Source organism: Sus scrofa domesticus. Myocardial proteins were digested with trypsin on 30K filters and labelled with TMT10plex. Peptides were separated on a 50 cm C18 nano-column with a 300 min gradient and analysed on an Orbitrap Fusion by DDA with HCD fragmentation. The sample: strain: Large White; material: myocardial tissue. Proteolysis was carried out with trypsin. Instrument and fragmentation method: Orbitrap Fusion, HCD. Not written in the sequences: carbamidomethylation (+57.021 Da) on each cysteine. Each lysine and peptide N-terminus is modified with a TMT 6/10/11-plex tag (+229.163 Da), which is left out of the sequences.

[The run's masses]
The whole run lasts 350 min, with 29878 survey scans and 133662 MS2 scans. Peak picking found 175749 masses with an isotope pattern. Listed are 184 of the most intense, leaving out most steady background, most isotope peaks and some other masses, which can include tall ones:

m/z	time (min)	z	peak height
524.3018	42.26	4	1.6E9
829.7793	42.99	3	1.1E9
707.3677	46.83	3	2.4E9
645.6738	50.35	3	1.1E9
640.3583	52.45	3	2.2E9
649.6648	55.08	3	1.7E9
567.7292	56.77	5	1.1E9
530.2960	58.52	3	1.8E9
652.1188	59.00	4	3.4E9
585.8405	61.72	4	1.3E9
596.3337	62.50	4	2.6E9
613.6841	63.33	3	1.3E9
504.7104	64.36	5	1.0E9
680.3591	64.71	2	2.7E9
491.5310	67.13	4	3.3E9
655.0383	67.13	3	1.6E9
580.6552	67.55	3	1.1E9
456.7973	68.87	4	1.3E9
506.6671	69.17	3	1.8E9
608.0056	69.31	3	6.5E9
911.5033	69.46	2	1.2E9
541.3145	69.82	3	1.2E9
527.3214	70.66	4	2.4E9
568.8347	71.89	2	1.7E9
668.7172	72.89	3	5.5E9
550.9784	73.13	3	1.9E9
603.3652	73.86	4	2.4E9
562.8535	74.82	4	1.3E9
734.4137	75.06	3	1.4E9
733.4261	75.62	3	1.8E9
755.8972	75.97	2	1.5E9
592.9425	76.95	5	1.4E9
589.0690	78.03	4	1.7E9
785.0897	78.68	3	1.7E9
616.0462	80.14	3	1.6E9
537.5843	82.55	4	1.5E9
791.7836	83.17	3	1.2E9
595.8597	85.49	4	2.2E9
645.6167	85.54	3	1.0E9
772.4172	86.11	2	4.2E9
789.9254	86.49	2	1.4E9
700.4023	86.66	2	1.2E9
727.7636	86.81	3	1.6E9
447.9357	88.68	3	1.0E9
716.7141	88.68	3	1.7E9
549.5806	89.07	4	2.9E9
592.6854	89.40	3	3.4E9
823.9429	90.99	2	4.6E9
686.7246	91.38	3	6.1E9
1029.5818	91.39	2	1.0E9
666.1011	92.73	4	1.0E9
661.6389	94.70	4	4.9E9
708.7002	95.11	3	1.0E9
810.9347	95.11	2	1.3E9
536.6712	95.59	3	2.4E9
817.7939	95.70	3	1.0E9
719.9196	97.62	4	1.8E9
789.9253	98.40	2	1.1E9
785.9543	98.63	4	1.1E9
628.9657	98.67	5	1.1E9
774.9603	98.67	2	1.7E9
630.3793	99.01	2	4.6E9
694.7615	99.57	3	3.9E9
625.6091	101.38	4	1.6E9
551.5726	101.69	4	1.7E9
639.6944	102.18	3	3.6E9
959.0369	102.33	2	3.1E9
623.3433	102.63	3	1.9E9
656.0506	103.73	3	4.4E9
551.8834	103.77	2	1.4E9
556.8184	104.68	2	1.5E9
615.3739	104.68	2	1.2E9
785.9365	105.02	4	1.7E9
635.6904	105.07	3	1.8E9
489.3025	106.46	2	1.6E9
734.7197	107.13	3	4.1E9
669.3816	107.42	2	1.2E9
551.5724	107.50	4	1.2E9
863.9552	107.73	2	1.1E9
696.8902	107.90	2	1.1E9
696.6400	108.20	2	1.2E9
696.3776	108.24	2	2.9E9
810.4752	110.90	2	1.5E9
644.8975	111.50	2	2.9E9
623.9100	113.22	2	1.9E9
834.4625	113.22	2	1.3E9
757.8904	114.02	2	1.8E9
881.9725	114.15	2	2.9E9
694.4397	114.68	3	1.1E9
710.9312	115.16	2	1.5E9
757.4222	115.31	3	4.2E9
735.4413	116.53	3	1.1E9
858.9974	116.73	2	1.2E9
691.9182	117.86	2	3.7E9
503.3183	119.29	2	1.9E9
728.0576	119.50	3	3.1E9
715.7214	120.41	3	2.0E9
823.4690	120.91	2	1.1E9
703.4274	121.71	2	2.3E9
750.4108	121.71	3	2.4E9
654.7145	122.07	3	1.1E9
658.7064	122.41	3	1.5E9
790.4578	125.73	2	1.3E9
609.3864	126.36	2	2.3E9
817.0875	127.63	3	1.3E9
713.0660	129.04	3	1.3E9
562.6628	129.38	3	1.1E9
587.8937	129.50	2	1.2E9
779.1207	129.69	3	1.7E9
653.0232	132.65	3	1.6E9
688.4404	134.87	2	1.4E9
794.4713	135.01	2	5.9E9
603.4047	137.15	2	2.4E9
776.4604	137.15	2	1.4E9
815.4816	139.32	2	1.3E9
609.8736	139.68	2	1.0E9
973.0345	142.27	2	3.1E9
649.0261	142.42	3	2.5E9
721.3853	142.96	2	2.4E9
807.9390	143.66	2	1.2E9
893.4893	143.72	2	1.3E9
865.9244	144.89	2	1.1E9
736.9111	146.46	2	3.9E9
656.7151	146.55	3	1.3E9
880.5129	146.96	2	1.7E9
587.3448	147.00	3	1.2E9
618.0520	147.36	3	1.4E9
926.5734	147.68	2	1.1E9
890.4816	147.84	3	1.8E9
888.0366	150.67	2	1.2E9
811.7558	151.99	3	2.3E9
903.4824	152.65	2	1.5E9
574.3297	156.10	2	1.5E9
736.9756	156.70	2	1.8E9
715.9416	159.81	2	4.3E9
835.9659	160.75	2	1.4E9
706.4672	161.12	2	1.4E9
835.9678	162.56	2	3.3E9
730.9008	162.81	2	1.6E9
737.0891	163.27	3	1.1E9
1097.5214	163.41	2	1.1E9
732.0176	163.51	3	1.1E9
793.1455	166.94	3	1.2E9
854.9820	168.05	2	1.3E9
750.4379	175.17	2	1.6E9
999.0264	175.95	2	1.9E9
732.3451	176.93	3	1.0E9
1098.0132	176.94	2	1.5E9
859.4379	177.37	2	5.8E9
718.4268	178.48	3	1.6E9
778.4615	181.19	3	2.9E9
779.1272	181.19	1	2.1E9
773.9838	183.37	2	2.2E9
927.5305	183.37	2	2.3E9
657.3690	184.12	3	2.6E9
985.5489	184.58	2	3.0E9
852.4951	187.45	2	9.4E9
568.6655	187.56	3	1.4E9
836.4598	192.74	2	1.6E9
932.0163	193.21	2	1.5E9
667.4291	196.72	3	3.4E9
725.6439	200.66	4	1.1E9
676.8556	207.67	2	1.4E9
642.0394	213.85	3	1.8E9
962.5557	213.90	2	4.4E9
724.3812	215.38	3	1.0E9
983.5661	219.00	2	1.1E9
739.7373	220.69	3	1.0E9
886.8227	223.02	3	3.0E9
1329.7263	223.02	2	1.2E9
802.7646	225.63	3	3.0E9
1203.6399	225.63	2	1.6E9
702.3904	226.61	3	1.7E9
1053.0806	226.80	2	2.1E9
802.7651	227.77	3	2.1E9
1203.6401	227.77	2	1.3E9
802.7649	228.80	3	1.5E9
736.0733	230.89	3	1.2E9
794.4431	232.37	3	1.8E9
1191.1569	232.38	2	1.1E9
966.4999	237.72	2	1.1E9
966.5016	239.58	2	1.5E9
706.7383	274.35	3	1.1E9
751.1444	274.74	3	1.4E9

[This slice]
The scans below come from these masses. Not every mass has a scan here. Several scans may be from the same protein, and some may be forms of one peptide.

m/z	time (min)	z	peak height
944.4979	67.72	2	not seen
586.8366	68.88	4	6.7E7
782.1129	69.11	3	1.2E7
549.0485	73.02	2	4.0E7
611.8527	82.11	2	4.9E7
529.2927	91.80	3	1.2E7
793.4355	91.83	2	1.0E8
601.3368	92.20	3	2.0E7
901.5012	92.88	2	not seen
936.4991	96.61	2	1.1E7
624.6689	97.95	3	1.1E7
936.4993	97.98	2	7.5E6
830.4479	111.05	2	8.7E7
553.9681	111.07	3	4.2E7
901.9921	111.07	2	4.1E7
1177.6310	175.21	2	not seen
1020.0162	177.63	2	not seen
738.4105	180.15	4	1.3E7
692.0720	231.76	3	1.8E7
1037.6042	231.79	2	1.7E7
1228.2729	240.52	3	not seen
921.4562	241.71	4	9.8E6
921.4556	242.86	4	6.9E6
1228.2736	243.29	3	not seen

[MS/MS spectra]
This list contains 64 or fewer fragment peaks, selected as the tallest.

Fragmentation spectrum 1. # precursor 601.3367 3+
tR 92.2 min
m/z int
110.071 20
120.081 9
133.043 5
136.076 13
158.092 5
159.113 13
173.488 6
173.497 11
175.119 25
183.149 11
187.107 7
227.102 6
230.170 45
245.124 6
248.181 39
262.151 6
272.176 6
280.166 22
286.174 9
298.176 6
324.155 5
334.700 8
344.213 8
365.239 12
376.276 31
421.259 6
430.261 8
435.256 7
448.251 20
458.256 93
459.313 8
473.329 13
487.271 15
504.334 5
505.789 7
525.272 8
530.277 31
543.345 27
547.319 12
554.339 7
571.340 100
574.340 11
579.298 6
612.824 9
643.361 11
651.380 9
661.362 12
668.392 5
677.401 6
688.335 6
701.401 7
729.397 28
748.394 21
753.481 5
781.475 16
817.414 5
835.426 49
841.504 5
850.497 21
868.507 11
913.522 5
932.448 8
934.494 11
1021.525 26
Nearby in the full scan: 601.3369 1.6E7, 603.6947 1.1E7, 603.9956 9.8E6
Top candidate: NNLPISVSSNVSVSR
Confidence in the match: 99%
Other possibilities: none in contention
Fragment annotation: 158.092 -> y1-NH3, 159.113 -> int SV-CO, 175.119 -> y1, 187.107 -> int SV, 230.170 -> intact tag, 245.124 -> y2-NH3, 262.151 -> y2, 280.166 -> int PIS-H2O, 286.174 -> int VSV, 298.176 -> int PIS, 344.213 -> b1, 430.261 -> a2, 448.251 -> y4, 458.256 -> b2, 543.345 -> a3, 547.319 -> y5, 571.340 -> b3, 661.362 -> y6, 668.392 -> b4, 748.394 -> y7, 753.481 -> a5, 781.475 -> b5, 817.414 -> y8-H2O, 835.426 -> y8, 850.497 -> b6-H2O, 868.507 -> b6, 934.494 -> y9, 1021.525 -> y10

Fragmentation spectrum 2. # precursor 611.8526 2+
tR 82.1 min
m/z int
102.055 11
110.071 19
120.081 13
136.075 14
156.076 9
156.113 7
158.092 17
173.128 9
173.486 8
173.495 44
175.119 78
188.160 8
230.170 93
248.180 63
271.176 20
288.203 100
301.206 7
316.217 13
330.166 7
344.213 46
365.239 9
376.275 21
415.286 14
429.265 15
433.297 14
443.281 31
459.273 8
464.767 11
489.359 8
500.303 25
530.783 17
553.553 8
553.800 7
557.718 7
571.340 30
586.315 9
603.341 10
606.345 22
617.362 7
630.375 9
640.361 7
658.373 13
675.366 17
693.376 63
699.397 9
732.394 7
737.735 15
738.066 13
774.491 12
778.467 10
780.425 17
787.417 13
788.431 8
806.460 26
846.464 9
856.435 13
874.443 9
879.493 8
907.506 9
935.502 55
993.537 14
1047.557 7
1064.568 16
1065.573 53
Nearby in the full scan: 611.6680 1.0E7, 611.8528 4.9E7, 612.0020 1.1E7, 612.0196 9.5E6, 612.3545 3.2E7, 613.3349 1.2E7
Top candidate: NVYSLEIR
Confidence in the match: 99%
Other possibilities: none in contention
Fragment annotation: 102.055 -> immonium E, 136.075 -> immonium Y, 158.092 -> y1-NH3, 175.119 -> y1, 230.170 -> intact tag, 271.176 -> y2-NH3, 288.203 -> y2, 316.217 -> a1, 330.166 -> int SLE, 344.213 -> b1, 415.286 -> a2, 443.281 -> b2, 603.341 -> precursor-NH3++, 606.345 -> b3, 617.362 -> y5, 675.366 -> b4-H2O, 693.376 -> b4, 778.467 -> a5, 780.425 -> y6, 806.460 -> b5, 879.493 -> y7, 907.506 -> a6, 935.502 -> b6

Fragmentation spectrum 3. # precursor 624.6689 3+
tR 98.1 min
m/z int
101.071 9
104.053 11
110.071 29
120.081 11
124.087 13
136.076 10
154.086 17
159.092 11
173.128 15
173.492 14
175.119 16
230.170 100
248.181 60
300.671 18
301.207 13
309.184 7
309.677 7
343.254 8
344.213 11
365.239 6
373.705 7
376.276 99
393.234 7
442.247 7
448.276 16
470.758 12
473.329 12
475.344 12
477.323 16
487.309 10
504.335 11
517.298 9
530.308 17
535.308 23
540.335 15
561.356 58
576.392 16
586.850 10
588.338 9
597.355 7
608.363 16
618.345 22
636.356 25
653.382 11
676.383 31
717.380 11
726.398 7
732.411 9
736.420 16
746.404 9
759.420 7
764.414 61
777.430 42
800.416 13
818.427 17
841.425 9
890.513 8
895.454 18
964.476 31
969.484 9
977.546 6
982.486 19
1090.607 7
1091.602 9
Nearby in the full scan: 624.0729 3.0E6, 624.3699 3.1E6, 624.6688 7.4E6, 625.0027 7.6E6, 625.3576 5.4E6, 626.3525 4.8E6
Top candidate: AFSTQMSITDGQK
Confidence in the match: 99%
Other possibilities: none in contention
Fragment annotation: 101.071 -> immonium Q, 104.053 -> immonium M, 120.081 -> immonium F, 230.170 -> intact tag, 301.207 -> b1, 376.276 -> y1, 448.276 -> b2, 487.309 -> y2-NH3, 504.335 -> y2, 517.298 -> b3-H2O, 535.308 -> b3, 561.356 -> y3, 608.363 -> a4, 618.345 -> b4-H2O, 636.356 -> b4, 676.383 -> y4, 736.420 -> a5, 746.404 -> b5-H2O, 759.420 -> y5-H2O, 764.414 -> b5, 777.430 -> y5, 890.513 -> y6, 895.454 -> b6, 964.476 -> b7-H2O, 977.546 -> y7, 982.486 -> b7
Likely co-fragmented peptide: NPVGEDQVNLTVK, charge 3, m/z 624.36; its peaks: 475.344 -> y2, 540.335 -> b3, 576.392 -> y3, 597.355 -> b4, 726.398 -> b5, 841.425 -> b6, 969.484 -> b7

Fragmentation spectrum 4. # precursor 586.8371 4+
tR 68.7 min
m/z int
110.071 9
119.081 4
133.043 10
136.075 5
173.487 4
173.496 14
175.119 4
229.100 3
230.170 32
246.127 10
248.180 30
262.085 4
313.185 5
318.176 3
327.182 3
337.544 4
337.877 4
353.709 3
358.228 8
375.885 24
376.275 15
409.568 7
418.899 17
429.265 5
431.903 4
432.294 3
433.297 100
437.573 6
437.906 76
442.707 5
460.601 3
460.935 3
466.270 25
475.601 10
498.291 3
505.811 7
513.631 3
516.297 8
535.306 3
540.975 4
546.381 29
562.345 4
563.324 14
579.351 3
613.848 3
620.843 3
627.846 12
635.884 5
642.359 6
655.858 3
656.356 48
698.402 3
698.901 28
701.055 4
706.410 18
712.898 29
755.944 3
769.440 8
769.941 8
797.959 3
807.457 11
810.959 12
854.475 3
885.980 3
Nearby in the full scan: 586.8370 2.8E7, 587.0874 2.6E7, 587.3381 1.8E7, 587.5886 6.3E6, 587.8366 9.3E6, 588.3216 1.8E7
Top candidate: QASHKDEGILTCIGK
Confidence in the match: 99%
Other possibilities: none in contention
Fragment annotation: 110.071 -> immonium H, 133.043 -> immonium C(cam), 230.170 -> intact tag, 262.085 -> int TC, 318.176 -> b4-H2O++, 327.182 -> b4++, 337.544 -> b5+++, 337.877 -> b5+++ M+1, 353.709 -> y4++, 358.228 -> b1, 375.885 -> b6+++, 376.275 -> y1, 418.899 -> b7+++, 429.265 -> b2, 433.297 -> y2, 437.906 -> b8+++, 475.601 -> b9+++, 498.291 -> b3-H2O, 505.811 -> b5++, 516.297 -> b3, 546.381 -> y3, 563.324 -> b6++, 627.846 -> b7++, 656.356 -> b8++, 706.410 -> y4, 712.898 -> b9++, 769.440 -> b10++, 769.941 -> b10++ M+1, 807.457 -> y5, 810.959 -> b11-H2O++

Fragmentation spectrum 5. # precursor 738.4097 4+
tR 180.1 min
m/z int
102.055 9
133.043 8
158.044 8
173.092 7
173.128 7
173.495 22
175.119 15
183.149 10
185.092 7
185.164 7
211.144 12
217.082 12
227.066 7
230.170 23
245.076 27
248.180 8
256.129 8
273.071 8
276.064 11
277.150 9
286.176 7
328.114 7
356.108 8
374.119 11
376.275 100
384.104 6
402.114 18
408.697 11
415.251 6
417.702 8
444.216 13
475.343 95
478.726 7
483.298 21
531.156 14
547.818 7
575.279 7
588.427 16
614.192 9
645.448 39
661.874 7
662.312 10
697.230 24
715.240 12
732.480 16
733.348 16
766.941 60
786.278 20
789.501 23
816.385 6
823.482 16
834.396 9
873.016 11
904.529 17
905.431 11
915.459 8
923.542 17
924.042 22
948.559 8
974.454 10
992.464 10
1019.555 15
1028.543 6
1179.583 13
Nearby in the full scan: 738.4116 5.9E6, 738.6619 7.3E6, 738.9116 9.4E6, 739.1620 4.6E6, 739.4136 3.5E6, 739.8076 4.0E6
Top candidate: GQCSATASLTVLPLVEEPPREVVLR
Confidence in the match: 99%
Other possibilities: none in contention
Fragment annotation: 102.055 -> immonium E, 133.043 -> immonium C(cam), 175.119 -> y1, 230.170 -> intact tag, 415.251 -> b2, 483.298 -> y8++, 547.818 -> y9++, 575.279 -> b3, 661.874 -> y11++, 662.312 -> b4, 733.348 -> b5, 766.941 -> y13++, 816.385 -> b6-H2O, 823.482 -> y14++, 834.396 -> b6, 873.016 -> y15++, 905.431 -> b7, 923.542 -> y16++, 924.042 -> y16++ M+1, 948.559 -> y8-NH3, 974.454 -> b8-H2O, 992.464 -> b8

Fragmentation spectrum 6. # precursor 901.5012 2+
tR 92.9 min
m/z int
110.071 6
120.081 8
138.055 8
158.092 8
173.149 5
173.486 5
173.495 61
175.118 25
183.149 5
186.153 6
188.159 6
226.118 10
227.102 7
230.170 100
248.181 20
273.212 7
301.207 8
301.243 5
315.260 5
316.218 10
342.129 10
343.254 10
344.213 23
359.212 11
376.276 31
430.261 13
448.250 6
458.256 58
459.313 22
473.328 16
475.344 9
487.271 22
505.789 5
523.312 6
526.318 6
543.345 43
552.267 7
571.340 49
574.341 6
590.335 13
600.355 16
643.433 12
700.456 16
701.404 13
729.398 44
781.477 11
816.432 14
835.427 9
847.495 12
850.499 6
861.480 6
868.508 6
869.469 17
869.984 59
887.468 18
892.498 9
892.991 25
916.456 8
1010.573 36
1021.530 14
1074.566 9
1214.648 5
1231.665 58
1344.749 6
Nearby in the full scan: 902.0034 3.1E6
The same neutral mass as scan 1, at another charge. The peaks in common include scan 1's b2, b3, b5, b6, y1, y4, y8 and y10.
Top candidate: NNLPISVSSNVSVSR
Confidence in the match: 99%
Other possibilities: none in contention
Fragment annotation: 158.092 -> y1-NH3, 175.118 -> y1, 230.170 -> intact tag, 316.218 -> a1, 344.213 -> b1, 430.261 -> a2, 448.250 -> y4, 458.256 -> b2, 543.345 -> a3, 571.340 -> b3, 781.477 -> b5, 835.427 -> y8, 850.499 -> b6-H2O, 868.508 -> b6, 892.498 -> precursor-H2O++, 892.991 -> precursor-NH3++, 1021.530 -> y10, 1214.648 -> y12-NH3, 1231.665 -> y12, 1344.749 -> y13
Likely co-fragmented peptide: ATSTPEAPEDFPQTSSQGPAVK, charge 3, m/z 901.80; its peaks: 376.276 -> y1, 475.344 -> y2, 590.335 -> b4, 643.433 -> y4, 700.456 -> y5, 816.432 -> b6, 887.468 -> b7

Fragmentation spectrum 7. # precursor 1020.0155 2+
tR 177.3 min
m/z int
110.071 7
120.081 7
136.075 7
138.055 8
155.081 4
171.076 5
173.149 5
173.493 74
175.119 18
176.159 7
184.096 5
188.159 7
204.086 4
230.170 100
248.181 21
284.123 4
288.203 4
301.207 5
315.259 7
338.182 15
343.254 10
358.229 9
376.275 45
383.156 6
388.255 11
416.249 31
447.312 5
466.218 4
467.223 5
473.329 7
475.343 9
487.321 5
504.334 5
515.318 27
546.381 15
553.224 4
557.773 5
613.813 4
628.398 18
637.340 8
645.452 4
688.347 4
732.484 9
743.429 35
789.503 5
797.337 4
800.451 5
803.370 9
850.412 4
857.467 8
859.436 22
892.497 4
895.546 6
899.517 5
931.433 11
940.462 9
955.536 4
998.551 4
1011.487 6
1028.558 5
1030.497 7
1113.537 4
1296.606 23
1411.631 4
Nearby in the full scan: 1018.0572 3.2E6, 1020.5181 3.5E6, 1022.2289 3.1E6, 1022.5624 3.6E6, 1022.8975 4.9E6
Top candidate: WVLN(+0.98)GVELTNSEEYR
Confidence in the match: 99%
Other possibilities: none in contention
Fragment annotation: 136.075 -> immonium Y, 175.119 -> y1, 230.170 -> intact tag, 338.182 -> y2, 388.255 -> a1, 416.249 -> b1, 467.223 -> y3, 487.321 -> a2, 515.318 -> b2, 628.398 -> b3, 743.429 -> b4, 797.337 -> y6, 800.451 -> b5, 899.517 -> b6, 1028.558 -> b7, 1296.606 -> y11, 1411.631 -> y12

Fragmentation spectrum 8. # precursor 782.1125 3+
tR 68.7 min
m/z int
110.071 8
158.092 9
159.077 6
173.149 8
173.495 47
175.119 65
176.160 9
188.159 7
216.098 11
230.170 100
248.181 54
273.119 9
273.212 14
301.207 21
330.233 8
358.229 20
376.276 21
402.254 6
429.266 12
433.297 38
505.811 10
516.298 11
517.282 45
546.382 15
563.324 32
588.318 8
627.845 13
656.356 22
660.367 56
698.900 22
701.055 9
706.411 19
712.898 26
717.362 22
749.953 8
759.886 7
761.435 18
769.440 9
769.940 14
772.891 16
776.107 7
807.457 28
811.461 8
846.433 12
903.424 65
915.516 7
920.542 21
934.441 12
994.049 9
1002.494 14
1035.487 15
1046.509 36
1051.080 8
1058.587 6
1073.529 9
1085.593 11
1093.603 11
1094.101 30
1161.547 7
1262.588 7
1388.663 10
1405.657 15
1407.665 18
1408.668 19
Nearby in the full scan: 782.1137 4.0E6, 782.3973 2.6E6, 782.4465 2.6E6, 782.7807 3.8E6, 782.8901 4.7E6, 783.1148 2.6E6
The same neutral mass as scan 4, at another charge and at about the same time. The peaks in common include scan 4's b8++, b9++, b10++, y1, y2, y3, y4 and y5.
Top candidate: QASHKDEGILTCIGK
Confidence in the match: 99%
Other possibilities: none in contention
Fragment annotation: 110.071 -> immonium H, 230.170 -> intact tag, 330.233 -> a1, 358.229 -> b1, 376.276 -> y1, 429.266 -> b2, 433.297 -> y2, 505.811 -> b5++, 516.298 -> b3, 546.382 -> y3, 563.324 -> b6++, 627.845 -> b7++, 656.356 -> b8++, 706.411 -> y4, 712.898 -> b9++, 769.440 -> b10++, 769.940 -> b10++ M+1, 776.107 -> precursor-H2O+++, 807.457 -> y5, 920.542 -> y6, 994.049 -> y14++

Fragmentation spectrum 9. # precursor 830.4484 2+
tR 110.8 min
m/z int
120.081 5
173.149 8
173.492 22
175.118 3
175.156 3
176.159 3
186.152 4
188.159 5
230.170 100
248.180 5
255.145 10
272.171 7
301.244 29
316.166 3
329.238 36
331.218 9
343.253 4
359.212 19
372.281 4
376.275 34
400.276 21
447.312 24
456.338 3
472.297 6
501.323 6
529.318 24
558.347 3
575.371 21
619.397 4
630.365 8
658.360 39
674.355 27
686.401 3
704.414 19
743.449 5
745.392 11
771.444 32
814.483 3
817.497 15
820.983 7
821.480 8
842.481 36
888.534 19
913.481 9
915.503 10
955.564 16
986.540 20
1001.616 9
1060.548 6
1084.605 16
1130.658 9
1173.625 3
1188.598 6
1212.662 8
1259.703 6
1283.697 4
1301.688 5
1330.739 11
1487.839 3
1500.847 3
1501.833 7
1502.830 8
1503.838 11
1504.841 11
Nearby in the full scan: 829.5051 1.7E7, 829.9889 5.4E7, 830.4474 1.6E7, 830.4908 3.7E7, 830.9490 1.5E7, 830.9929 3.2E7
Top candidate: ELSDAPAFISQPR
Confidence in the match: 99%
Other possibilities: none in contention
Fragment annotation: 120.081 -> immonium F, 175.118 -> y1, 230.170 -> intact tag, 255.145 -> y2-NH3, 272.171 -> y2, 331.218 -> a1, 359.212 -> b1, 472.297 -> b2, 674.355 -> b4, 745.392 -> b5, 913.481 -> b7, 915.503 -> y8, 986.540 -> y9, 1060.548 -> b8, 1173.625 -> b9, 1188.598 -> y11, 1301.688 -> y12

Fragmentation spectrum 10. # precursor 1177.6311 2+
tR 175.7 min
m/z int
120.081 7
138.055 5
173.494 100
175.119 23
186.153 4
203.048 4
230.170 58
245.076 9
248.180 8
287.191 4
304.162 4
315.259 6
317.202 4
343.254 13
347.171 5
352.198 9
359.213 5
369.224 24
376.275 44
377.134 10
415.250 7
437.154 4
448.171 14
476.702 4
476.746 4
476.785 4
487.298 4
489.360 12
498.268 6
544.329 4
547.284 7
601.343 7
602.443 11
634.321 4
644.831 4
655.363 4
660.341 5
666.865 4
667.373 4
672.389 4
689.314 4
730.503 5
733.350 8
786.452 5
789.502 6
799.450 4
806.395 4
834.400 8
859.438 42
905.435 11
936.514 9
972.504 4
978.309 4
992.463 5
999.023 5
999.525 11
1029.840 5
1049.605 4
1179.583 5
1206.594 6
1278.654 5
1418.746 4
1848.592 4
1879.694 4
Relative to scan 5, the neutral mass is about 596.36 Da lighter. The peaks in common include scan 5's b2, b5, b6, b7, b8 and y1.
Top candidate: GQCSATASLTVLPLVEEPPR
Confidence in the match: 99%
Other possibilities: none in contention
Fragment annotation: 175.119 -> y1, 230.170 -> intact tag, 287.191 -> b1, 352.198 -> y3-NH3, 369.224 -> y3, 415.250 -> b2, 498.268 -> y4, 547.284 -> a3, 733.350 -> b5, 834.400 -> b6, 905.435 -> b7, 936.514 -> y8, 992.463 -> b8, 1049.605 -> y9, 1206.594 -> b10, 1418.746 -> b12

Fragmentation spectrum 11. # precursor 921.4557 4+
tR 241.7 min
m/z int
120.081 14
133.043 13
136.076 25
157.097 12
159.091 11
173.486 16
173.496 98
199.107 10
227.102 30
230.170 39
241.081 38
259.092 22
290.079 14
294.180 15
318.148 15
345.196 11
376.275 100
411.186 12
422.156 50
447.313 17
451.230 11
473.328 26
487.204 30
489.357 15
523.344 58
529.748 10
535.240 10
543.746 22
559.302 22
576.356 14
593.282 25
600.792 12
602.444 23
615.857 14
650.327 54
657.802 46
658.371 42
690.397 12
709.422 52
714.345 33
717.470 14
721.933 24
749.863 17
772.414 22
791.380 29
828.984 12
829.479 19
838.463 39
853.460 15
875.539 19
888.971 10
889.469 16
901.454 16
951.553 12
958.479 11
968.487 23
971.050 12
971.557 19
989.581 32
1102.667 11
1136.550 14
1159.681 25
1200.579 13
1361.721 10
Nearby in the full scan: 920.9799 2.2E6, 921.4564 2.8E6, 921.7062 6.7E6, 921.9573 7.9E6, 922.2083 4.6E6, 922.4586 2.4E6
Top candidate: SQNVNEGQNVLFSCEISGEPSPEIEWFK
Confidence in the match: 90%
Other possibilities: none in contention
Fragment annotation: 120.081 -> immonium F, 133.043 -> immonium C(cam), 159.091 -> immonium W, 230.170 -> intact tag, 376.275 -> y1, 411.186 -> int EPSP, 523.344 -> y2, 559.302 -> b3, 658.371 -> b4, 709.422 -> y3, 772.414 -> b5, 838.463 -> y4, 901.454 -> b6, 951.553 -> y5, 958.479 -> b7, 1200.579 -> b9, 1361.721 -> y9

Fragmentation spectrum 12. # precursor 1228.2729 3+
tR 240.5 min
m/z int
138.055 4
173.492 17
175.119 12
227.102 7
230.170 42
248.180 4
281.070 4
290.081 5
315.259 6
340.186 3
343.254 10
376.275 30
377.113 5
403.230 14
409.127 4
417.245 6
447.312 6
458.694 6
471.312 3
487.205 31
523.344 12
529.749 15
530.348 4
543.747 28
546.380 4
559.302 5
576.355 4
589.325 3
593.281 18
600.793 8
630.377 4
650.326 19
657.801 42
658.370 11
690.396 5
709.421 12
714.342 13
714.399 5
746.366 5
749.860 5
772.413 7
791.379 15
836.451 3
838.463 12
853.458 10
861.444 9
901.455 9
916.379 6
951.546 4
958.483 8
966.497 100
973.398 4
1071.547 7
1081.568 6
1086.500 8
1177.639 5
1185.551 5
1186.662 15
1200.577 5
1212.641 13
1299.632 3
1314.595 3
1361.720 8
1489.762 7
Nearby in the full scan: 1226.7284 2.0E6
Same neutral mass as scan 11, in a different charge state. Recurring here: scan 11's b7, b9, y1, y2, y3, y4, y5 and y9.
Top candidate: SQNVNEGQNVLFSCEISGEPSPEIEWFK
Confidence in the match: 99%
Other possibilities: none in contention
Fragment annotation: 230.170 -> intact tag, 376.275 -> y1, 523.344 -> y2, 559.302 -> b3, 589.325 -> y7++, 630.377 -> a4, 658.370 -> b4, 709.421 -> y3, 772.413 -> b5, 838.463 -> y4, 901.455 -> b6, 951.546 -> y5, 958.483 -> b7, 1177.639 -> y7, 1200.577 -> b9, 1361.720 -> y9

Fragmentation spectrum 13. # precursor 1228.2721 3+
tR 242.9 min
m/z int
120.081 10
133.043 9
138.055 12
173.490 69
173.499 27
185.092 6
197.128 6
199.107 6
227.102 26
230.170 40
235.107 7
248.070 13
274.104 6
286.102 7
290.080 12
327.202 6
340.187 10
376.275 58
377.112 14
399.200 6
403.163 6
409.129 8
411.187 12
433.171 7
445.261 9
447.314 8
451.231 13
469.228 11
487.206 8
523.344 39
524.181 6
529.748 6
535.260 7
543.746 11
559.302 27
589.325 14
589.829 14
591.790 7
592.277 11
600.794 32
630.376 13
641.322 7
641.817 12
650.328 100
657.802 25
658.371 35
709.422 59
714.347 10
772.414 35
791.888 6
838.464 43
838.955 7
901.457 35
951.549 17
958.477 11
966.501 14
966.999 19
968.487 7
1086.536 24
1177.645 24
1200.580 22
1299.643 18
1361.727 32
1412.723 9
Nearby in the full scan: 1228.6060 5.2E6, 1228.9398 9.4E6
Same neutral mass as scan 11, at another charge. The peaks in common include that scan's b7, b9, y1, y2, y3, y4, y5 and y9.
Top candidate: SQNVNEGQNVLFSCEISGEPSPEIEWFK
Confidence in the match: 99%
Other possibilities: none in contention
Fragment annotation: 120.081 -> immonium F, 133.043 -> immonium C(cam), 185.092 -> int PS, 199.107 -> int EP-CO, 227.102 -> int EP, 230.170 -> intact tag, 235.107 -> int FS, 248.070 -> int SC, 274.104 -> int SGE, 290.080 -> int CE, 327.202 -> int NVL, 340.187 -> int PEI, 376.275 -> y1, 377.112 -> int SCE, 399.200 -> int GQNV, 403.163 -> int CEI, 411.187 -> int EPSP, 445.261 -> b2, 469.228 -> int PEIE, 523.344 -> y2, 524.181 -> int FSCE, 559.302 -> b3, 589.325 -> y7++, 589.829 -> y7++ M+1, 630.376 -> a4, 658.371 -> b4, 709.422 -> y3, 772.414 -> b5, 838.464 -> y4, 901.457 -> b6, 951.549 -> y5, 958.477 -> b7, 1086.536 -> b8, 1177.645 -> y7, 1200.580 -> b9, 1299.643 -> b10, 1361.727 -> y9, 1412.723 -> b11

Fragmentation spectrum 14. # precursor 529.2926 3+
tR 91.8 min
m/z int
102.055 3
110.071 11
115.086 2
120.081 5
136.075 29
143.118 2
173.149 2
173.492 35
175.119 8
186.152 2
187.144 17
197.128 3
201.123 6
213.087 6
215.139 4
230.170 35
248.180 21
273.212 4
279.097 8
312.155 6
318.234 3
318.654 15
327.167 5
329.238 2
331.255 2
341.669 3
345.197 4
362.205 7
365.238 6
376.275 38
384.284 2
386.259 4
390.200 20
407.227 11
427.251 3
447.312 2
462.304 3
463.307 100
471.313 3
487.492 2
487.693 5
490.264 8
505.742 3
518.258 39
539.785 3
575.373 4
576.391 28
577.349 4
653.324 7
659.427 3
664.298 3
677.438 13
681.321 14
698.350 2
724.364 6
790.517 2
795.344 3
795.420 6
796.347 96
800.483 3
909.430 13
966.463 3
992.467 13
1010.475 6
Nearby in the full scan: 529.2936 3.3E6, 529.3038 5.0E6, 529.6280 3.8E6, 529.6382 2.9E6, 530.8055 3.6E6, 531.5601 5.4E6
Top candidate: CQYDLTLSK
Confidence in the match: 99%
Other possibilities: none in contention
Fragment annotation: 136.075 -> immonium Y, 187.144 -> int LT-CO, 197.128 -> int LT-H2O, 201.123 -> int LS, 215.139 -> int LT, 230.170 -> intact tag, 279.097 -> int YD, 362.205 -> a1, 376.275 -> y1, 390.200 -> b1, 463.307 -> y2, 490.264 -> a2, 518.258 -> b2, 576.391 -> y3, 653.324 -> a3, 659.427 -> y4-H2O, 664.298 -> b3-NH3, 677.438 -> y4, 681.321 -> b3, 790.517 -> y5, 796.347 -> b4, 909.430 -> b5, 992.467 -> b6-H2O, 1010.475 -> b6

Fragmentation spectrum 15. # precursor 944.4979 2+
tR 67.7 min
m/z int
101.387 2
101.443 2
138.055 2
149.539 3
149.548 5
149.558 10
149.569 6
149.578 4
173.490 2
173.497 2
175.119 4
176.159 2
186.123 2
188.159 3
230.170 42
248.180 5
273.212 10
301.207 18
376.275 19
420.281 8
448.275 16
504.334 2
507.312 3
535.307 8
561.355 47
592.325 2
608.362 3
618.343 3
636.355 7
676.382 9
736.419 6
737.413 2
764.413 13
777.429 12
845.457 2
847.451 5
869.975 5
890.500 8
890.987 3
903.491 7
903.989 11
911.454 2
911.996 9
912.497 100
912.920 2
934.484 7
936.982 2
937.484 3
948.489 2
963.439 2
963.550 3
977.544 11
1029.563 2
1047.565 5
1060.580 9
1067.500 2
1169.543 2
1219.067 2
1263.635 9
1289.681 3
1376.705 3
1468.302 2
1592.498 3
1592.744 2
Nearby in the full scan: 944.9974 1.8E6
Compared with scan 3, this peptide measures about 16.00 Da heavier. Shared peaks include scan 3's b4, b5, y1, y2, y3, y4, y5 and y7. Moved by the same mass: that scan's b6 to 911.454.
Top candidate: AFSTQM(+15.99)SITDGQK
Confidence in the match: 99%
Other possibilities: none in contention
Fragment annotation: 230.170 -> intact tag, 273.212 -> a1, 301.207 -> b1, 376.275 -> y1, 420.281 -> a2, 448.275 -> b2, 504.334 -> y2, 507.312 -> a3, 535.307 -> b3, 561.355 -> y3, 608.362 -> a4, 618.343 -> b4-H2O, 636.355 -> b4, 676.382 -> y4, 736.419 -> a5, 764.413 -> b5, 777.429 -> y5, 847.451 -> b6-CH4SO, 911.454 -> b6, 912.497 -> precursor-CH4SO++, 934.484 -> b7-CH4SO, 977.544 -> y7, 1047.565 -> b8-CH4SO, 1060.580 -> y8-CH4SO, 1263.635 -> b10-CH4SO, 1289.681 -> y10-CH4SO

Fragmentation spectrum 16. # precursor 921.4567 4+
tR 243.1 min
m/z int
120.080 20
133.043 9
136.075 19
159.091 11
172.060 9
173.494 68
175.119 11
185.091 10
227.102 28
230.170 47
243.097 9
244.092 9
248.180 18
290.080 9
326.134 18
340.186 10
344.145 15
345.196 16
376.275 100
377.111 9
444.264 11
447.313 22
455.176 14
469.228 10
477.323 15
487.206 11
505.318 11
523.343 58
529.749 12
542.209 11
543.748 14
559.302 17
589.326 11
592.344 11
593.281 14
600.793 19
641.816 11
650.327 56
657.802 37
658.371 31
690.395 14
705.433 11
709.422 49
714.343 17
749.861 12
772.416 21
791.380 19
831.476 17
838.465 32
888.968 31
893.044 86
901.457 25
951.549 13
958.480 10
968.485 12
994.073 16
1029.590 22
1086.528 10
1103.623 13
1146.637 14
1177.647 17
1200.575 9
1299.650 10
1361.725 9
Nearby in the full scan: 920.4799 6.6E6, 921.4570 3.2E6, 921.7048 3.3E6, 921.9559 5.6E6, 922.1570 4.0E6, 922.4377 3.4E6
The same neutral mass as scan 12, at another charge, but 3 min later. The peaks in common include scan 12's y1, y2, y3, y4, y5, y7, y7++ and y9.
Top candidate: SQNVNEGQNVLFSCEISGEPSPEIEWFK
Confidence in the match: 99%
Other possibilities: none in contention
Fragment annotation: 120.080 -> immonium F, 133.043 -> immonium C(cam), 159.091 -> immonium W, 230.170 -> intact tag, 340.186 -> int PEI, 376.275 -> y1, 377.111 -> int SCE, 469.228 -> int PEIE, 523.343 -> y2, 559.302 -> b3, 589.326 -> y7++, 658.371 -> b4, 709.422 -> y3, 772.416 -> b5, 838.465 -> y4, 901.457 -> b6, 951.549 -> y5, 958.480 -> b7, 1086.528 -> b8, 1177.647 -> y7, 1200.575 -> b9, 1299.650 -> b10, 1361.725 -> y9

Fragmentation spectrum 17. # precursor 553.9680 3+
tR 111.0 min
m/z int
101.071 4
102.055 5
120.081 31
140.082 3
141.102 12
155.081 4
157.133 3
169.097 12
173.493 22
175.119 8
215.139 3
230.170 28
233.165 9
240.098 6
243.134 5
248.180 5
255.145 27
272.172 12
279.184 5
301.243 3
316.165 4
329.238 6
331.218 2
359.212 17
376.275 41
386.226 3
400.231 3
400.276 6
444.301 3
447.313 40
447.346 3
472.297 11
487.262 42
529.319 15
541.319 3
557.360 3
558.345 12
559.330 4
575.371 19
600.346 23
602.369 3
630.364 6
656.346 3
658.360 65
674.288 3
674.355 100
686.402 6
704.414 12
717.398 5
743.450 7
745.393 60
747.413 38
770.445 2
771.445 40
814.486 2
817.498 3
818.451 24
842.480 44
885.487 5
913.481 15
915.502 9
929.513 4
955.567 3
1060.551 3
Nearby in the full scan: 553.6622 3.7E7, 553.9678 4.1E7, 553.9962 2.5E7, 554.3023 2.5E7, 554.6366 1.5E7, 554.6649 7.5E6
Same neutral mass as scan 9, at another charge and at about the same time. The peaks in common include scan 9's b2, b4, b5, b7, b8, y1, y2 and y8.
Top candidate: ELSDAPAFISQPR
Confidence in the match: 99%
Other possibilities: none in contention
Fragment annotation: 101.071 -> immonium Q, 102.055 -> immonium E, 120.081 -> immonium F, 141.102 -> int AP-CO, 169.097 -> int AP, 175.119 -> y1, 230.170 -> intact tag, 255.145 -> y2-NH3, 272.172 -> y2, 316.165 -> int PAF, 331.218 -> a1, 359.212 -> b1, 400.231 -> y3, 444.301 -> a2, 472.297 -> b2, 487.262 -> y4, 541.319 -> b3-H2O, 559.330 -> b3, 600.346 -> y5, 656.346 -> b4-H2O, 674.355 -> b4, 717.398 -> a5, 745.393 -> b5, 747.413 -> y6, 818.451 -> y7, 885.487 -> a7, 913.481 -> b7, 915.502 -> y8, 1060.551 -> b8

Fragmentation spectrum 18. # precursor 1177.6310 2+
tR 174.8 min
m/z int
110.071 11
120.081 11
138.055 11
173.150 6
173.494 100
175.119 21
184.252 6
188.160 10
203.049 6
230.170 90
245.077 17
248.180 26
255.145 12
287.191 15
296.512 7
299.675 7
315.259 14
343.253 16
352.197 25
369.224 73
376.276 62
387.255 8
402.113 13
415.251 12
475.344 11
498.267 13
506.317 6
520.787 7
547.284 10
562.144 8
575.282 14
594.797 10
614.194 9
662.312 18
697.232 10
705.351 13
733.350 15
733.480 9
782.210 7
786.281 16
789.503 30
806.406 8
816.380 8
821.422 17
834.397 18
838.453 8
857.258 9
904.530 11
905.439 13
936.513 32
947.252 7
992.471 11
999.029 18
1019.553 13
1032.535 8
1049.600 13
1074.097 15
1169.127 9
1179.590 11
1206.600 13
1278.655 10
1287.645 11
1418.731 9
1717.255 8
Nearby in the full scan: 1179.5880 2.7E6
Same precursor as scan 10. Shared peaks include that scan's b7, b8, b10, y1, y3, y4, y8 and y9.
Top candidate: GQCSATASLTVLPLVEEPPR
Confidence in the match: 99%
Other possibilities: none in contention
Fragment annotation: 175.119 -> y1, 230.170 -> intact tag, 255.145 -> y2-NH3, 287.191 -> b1, 352.197 -> y3-NH3, 369.224 -> y3, 387.255 -> a2, 415.251 -> b2, 498.267 -> y4, 547.284 -> a3, 575.282 -> b3, 662.312 -> b4, 705.351 -> a5, 733.350 -> b5, 806.406 -> a6, 816.380 -> b6-H2O, 834.397 -> b6, 905.439 -> b7, 936.513 -> y8, 992.471 -> b8, 1049.600 -> y9, 1169.127 -> precursor-NH3++, 1206.600 -> b10, 1287.645 -> b11-H2O

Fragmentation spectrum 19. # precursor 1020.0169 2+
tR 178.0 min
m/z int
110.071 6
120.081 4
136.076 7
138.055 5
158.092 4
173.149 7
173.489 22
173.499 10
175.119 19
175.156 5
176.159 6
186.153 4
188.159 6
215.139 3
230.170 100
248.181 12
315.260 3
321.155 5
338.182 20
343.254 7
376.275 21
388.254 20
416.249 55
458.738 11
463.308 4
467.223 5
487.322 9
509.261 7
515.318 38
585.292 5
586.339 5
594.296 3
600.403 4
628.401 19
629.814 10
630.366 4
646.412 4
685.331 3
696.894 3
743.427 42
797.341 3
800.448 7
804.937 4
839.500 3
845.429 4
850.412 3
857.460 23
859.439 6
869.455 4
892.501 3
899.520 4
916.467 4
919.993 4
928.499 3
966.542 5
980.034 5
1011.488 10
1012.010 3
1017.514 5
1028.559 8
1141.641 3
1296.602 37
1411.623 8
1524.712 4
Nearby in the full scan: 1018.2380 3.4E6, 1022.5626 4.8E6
Same precursor as scan 7. The peaks in common include scan 7's b6, b7, y1, y2, y3, y6, y11 and y12.
Top candidate: WVLN(+0.98)GVELTNSEEYR
Confidence in the match: 99%
Other possibilities: none in contention
Fragment annotation: 136.076 -> immonium Y, 158.092 -> y1-NH3, 175.119 -> y1, 215.139 -> int LT, 230.170 -> intact tag, 321.155 -> y2-NH3, 338.182 -> y2, 388.254 -> a1, 416.249 -> b1, 467.223 -> y3, 487.322 -> a2, 515.318 -> b2, 600.403 -> a3, 628.401 -> b3, 743.427 -> b4, 797.341 -> y6, 800.448 -> b5, 899.520 -> b6, 1028.559 -> b7, 1141.641 -> b8, 1296.602 -> y11, 1411.623 -> y12, 1524.712 -> y13

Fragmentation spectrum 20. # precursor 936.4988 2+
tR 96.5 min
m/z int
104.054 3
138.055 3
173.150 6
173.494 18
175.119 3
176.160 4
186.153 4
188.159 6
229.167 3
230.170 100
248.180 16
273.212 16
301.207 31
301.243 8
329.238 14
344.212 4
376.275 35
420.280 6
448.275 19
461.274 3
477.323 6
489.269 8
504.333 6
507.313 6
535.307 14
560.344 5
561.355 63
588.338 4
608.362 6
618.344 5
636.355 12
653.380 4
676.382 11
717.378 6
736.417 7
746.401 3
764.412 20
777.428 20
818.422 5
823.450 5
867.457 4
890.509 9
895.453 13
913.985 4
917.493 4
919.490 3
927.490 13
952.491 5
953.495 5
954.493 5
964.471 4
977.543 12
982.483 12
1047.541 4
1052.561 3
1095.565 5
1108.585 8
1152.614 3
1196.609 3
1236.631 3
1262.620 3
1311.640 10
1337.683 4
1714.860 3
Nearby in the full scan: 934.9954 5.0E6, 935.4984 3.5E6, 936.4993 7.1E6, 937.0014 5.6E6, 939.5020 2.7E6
The same neutral mass as scan 3, at another charge, but 2 min earlier. The peaks in common include scan 3's b7, y1, y2, y3, y4, y5, y6 and y7.
Top candidate: AFSTQMSITDGQK
Confidence in the match: 99%
Other possibilities: none in contention
Fragment annotation: 104.054 -> immonium M, 230.170 -> intact tag, 273.212 -> a1, 301.207 -> b1, 376.275 -> y1, 420.280 -> a2, 448.275 -> b2, 504.333 -> y2, 507.313 -> a3, 535.307 -> b3, 561.355 -> y3, 618.344 -> b4-H2O, 636.355 -> b4, 676.382 -> y4, 746.401 -> b5-H2O, 764.412 -> b5, 777.428 -> y5, 867.457 -> a6, 890.509 -> y6, 895.453 -> b6, 927.490 -> precursor-H2O++, 954.493 -> a7, 964.471 -> b7-H2O, 977.543 -> y7, 982.483 -> b7, 1095.565 -> b8, 1108.585 -> y8, 1196.609 -> b9, 1311.640 -> b10, 1337.683 -> y10
Likely co-fragmented peptide: VCVETVESGAMTK, charge 2, m/z 935.00; its peaks: 477.323 -> y2, 489.269 -> b2, 588.338 -> b3, 608.362 -> y3, 717.378 -> b4, 736.417 -> y5, 818.422 -> b5, 823.450 -> y6, 917.493 -> b6, 952.491 -> y7, 1152.614 -> y9

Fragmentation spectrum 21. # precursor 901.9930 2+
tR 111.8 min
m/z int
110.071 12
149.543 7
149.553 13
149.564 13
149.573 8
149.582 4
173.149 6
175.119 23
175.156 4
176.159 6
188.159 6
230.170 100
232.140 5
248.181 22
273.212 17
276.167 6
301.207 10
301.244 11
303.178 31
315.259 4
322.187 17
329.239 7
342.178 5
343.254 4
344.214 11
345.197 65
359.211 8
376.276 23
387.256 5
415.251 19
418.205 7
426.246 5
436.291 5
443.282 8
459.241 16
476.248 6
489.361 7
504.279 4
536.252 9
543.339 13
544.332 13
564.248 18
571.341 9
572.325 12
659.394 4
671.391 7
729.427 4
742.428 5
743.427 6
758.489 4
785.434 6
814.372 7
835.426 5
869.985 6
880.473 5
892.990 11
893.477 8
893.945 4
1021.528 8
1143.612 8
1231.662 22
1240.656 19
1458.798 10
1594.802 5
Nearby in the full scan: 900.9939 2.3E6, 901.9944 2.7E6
Against scan 1, this peptide measures about 0.98 Da heavier. The peaks in common include scan 1's y1, y8 and y10. Shifted by that mass: scan 1's b1 to 345.197, b2 to 459.241, b3 to 572.325.
Top candidate: N(+0.98)NLPISVSSNVSVSR
Confidence in the match: 70%
Other possibilities: none in contention
Fragment annotation: 175.119 -> y1, 230.170 -> intact tag, 345.197 -> b1, 459.241 -> b2, 544.332 -> a3, 572.325 -> b3, 835.426 -> y8, 892.990 -> precursor-H2O++, 893.477 -> precursor-NH3++, 1021.528 -> y10, 1231.662 -> y12, 1458.798 -> y14

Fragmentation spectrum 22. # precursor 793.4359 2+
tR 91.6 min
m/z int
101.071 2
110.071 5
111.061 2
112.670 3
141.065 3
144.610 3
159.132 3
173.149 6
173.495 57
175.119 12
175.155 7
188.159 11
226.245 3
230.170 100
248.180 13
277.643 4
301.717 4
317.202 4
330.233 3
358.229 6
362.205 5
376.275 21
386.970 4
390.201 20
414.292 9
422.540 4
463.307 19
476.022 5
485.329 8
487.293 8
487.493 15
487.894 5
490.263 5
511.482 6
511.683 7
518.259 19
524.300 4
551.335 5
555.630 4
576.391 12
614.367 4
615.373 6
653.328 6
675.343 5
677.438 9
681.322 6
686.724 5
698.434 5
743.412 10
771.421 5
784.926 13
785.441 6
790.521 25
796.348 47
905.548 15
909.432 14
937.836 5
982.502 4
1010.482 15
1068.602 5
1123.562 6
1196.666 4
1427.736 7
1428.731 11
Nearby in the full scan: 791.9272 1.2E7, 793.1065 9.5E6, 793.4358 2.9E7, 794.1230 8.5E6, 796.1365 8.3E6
Same neutral mass as scan 14, in a different charge state and at about the same time. Shared peaks include that scan's b4, b5, b6, y1, y2, y3, y4 and y5.
Top candidate: CQYDLTLSK
Confidence in the match: 99%
Other possibilities: none in contention
Fragment annotation: 101.071 -> immonium Q, 230.170 -> intact tag, 362.205 -> a1, 376.275 -> y1, 390.201 -> b1, 463.307 -> y2, 490.263 -> a2, 518.259 -> b2, 576.391 -> y3, 653.328 -> a3, 677.438 -> y4, 681.322 -> b3, 784.926 -> precursor-NH3++, 790.521 -> y5, 796.348 -> b4, 905.548 -> y6, 909.432 -> b5, 1010.482 -> b6, 1068.602 -> y7, 1123.562 -> b7, 1196.666 -> y8

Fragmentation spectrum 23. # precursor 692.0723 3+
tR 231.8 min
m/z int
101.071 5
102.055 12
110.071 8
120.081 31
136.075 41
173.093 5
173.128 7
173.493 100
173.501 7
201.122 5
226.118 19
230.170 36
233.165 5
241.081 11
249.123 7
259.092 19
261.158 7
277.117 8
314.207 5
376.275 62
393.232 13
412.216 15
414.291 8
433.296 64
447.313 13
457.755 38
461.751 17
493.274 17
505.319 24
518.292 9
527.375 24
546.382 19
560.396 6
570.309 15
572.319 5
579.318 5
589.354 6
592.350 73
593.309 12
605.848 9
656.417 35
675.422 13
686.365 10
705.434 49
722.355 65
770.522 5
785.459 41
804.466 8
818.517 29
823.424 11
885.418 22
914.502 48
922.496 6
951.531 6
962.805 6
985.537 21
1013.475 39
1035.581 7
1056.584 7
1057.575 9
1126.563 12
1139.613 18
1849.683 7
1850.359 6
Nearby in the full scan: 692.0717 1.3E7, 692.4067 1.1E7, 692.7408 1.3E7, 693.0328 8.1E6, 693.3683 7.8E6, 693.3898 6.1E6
Top candidate: LALEEEAATVLISEK
Confidence in the match: 99%
Other possibilities: none in contention
Fragment annotation: 102.055 -> immonium E, 230.170 -> intact tag, 314.207 -> int TVL, 376.275 -> y1, 414.291 -> b2, 505.319 -> y2, 527.375 -> b3, 592.350 -> y3, 656.417 -> b4, 705.434 -> y4, 785.459 -> b5, 818.517 -> y5, 914.502 -> b6, 985.537 -> b7, 1056.584 -> b8, 1139.613 -> b9-H2O
Likely co-fragmented peptide: FTDEYQLFEELGK, charge 3, m/z 693.03; its peaks: 433.296 -> y2, 546.382 -> y3, 593.309 -> b3, 675.422 -> y4, 722.355 -> b4, 804.466 -> y5, 885.418 -> b5, 951.531 -> y6, 1013.475 -> b6, 1126.563 -> b7

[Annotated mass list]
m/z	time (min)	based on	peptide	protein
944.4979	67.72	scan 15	AFSTQM(+15.99)SITDGQK	Titin (A0A8D1CN76)
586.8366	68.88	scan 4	QASHKDEGILTCIGK	Titin (A0A8D1CN76)
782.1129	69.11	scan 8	QASHKDEGILTCIGK	Titin (A0A8D1CN76)
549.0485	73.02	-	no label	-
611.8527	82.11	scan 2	NVYSLEIR	Titin (A0A8D1CN76)
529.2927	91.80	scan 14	CQYDLTLSK	Titin (A0A8D1CN76)
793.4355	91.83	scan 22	CQYDLTLSK	Titin (A0A8D1CN76)
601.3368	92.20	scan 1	NNLPISVSSNVSVSR	Titin (A0A8D1CN76)
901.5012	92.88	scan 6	NNLPISVSSNVSVSR	Titin (A0A8D1CN76)
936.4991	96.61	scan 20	AFSTQMSITDGQK	Titin (A0A8D1CN76)
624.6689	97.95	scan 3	AFSTQMSITDGQK	Titin (A0A8D1CN76)
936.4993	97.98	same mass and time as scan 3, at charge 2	AFSTQMSITDGQK	Titin (A0A8D1CN76)
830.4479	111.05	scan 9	ELSDAPAFISQPR	Titin (A0A8D1CN76)
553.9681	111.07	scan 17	ELSDAPAFISQPR	Titin (A0A8D1CN76)
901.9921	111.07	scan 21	N(+0.98)NLPISVSSNVSVSR (uncertain)	Titin (A0A8D1CN76), if the peptide is right
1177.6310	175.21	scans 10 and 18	GQCSATASLTVLPLVEEPPR	Titin (A0A8D1CN76)
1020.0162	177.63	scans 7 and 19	WVLN(+0.98)GVELTNSEEYR	Titin (A0A8D1CN76)
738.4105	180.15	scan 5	GQCSATASLTVLPLVEEPPREVVLR	Titin (A0A8D1CN76)
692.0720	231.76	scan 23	LALEEEAATVLISEK	Titin (A0A8D1CN76)
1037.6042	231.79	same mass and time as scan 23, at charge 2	LALEEEAATVLISEK	Titin (A0A8D1CN76)
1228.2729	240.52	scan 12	SQNVNEGQNVLFSCEISGEPSPEIEWFK	Titin (A0A8D1CN76)
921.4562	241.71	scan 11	SQNVNEGQNVLFSCEISGEPSPEIEWFK	Titin (A0A8D1CN76)
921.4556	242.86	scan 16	SQNVNEGQNVLFSCEISGEPSPEIEWFK	Titin (A0A8D1CN76)
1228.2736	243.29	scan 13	SQNVNEGQNVLFSCEISGEPSPEIEWFK	Titin (A0A8D1CN76)

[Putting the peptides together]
- Scans 1, 2, 3, 4, 5, 6, 7, 8, 9, 10, 11, 12, 13, 14, 15, 16, 17, 18, 19, 20, 22 and 23: 11 peptides of Titin (A0A8D1CN76). These scans cover residues 26592-26606, 26642-26654, 26669-26683, 26697-26711, 26719-26783, 26786-26793 and 26812-26836 of its 27023 residues. Scan 21 may belong here too.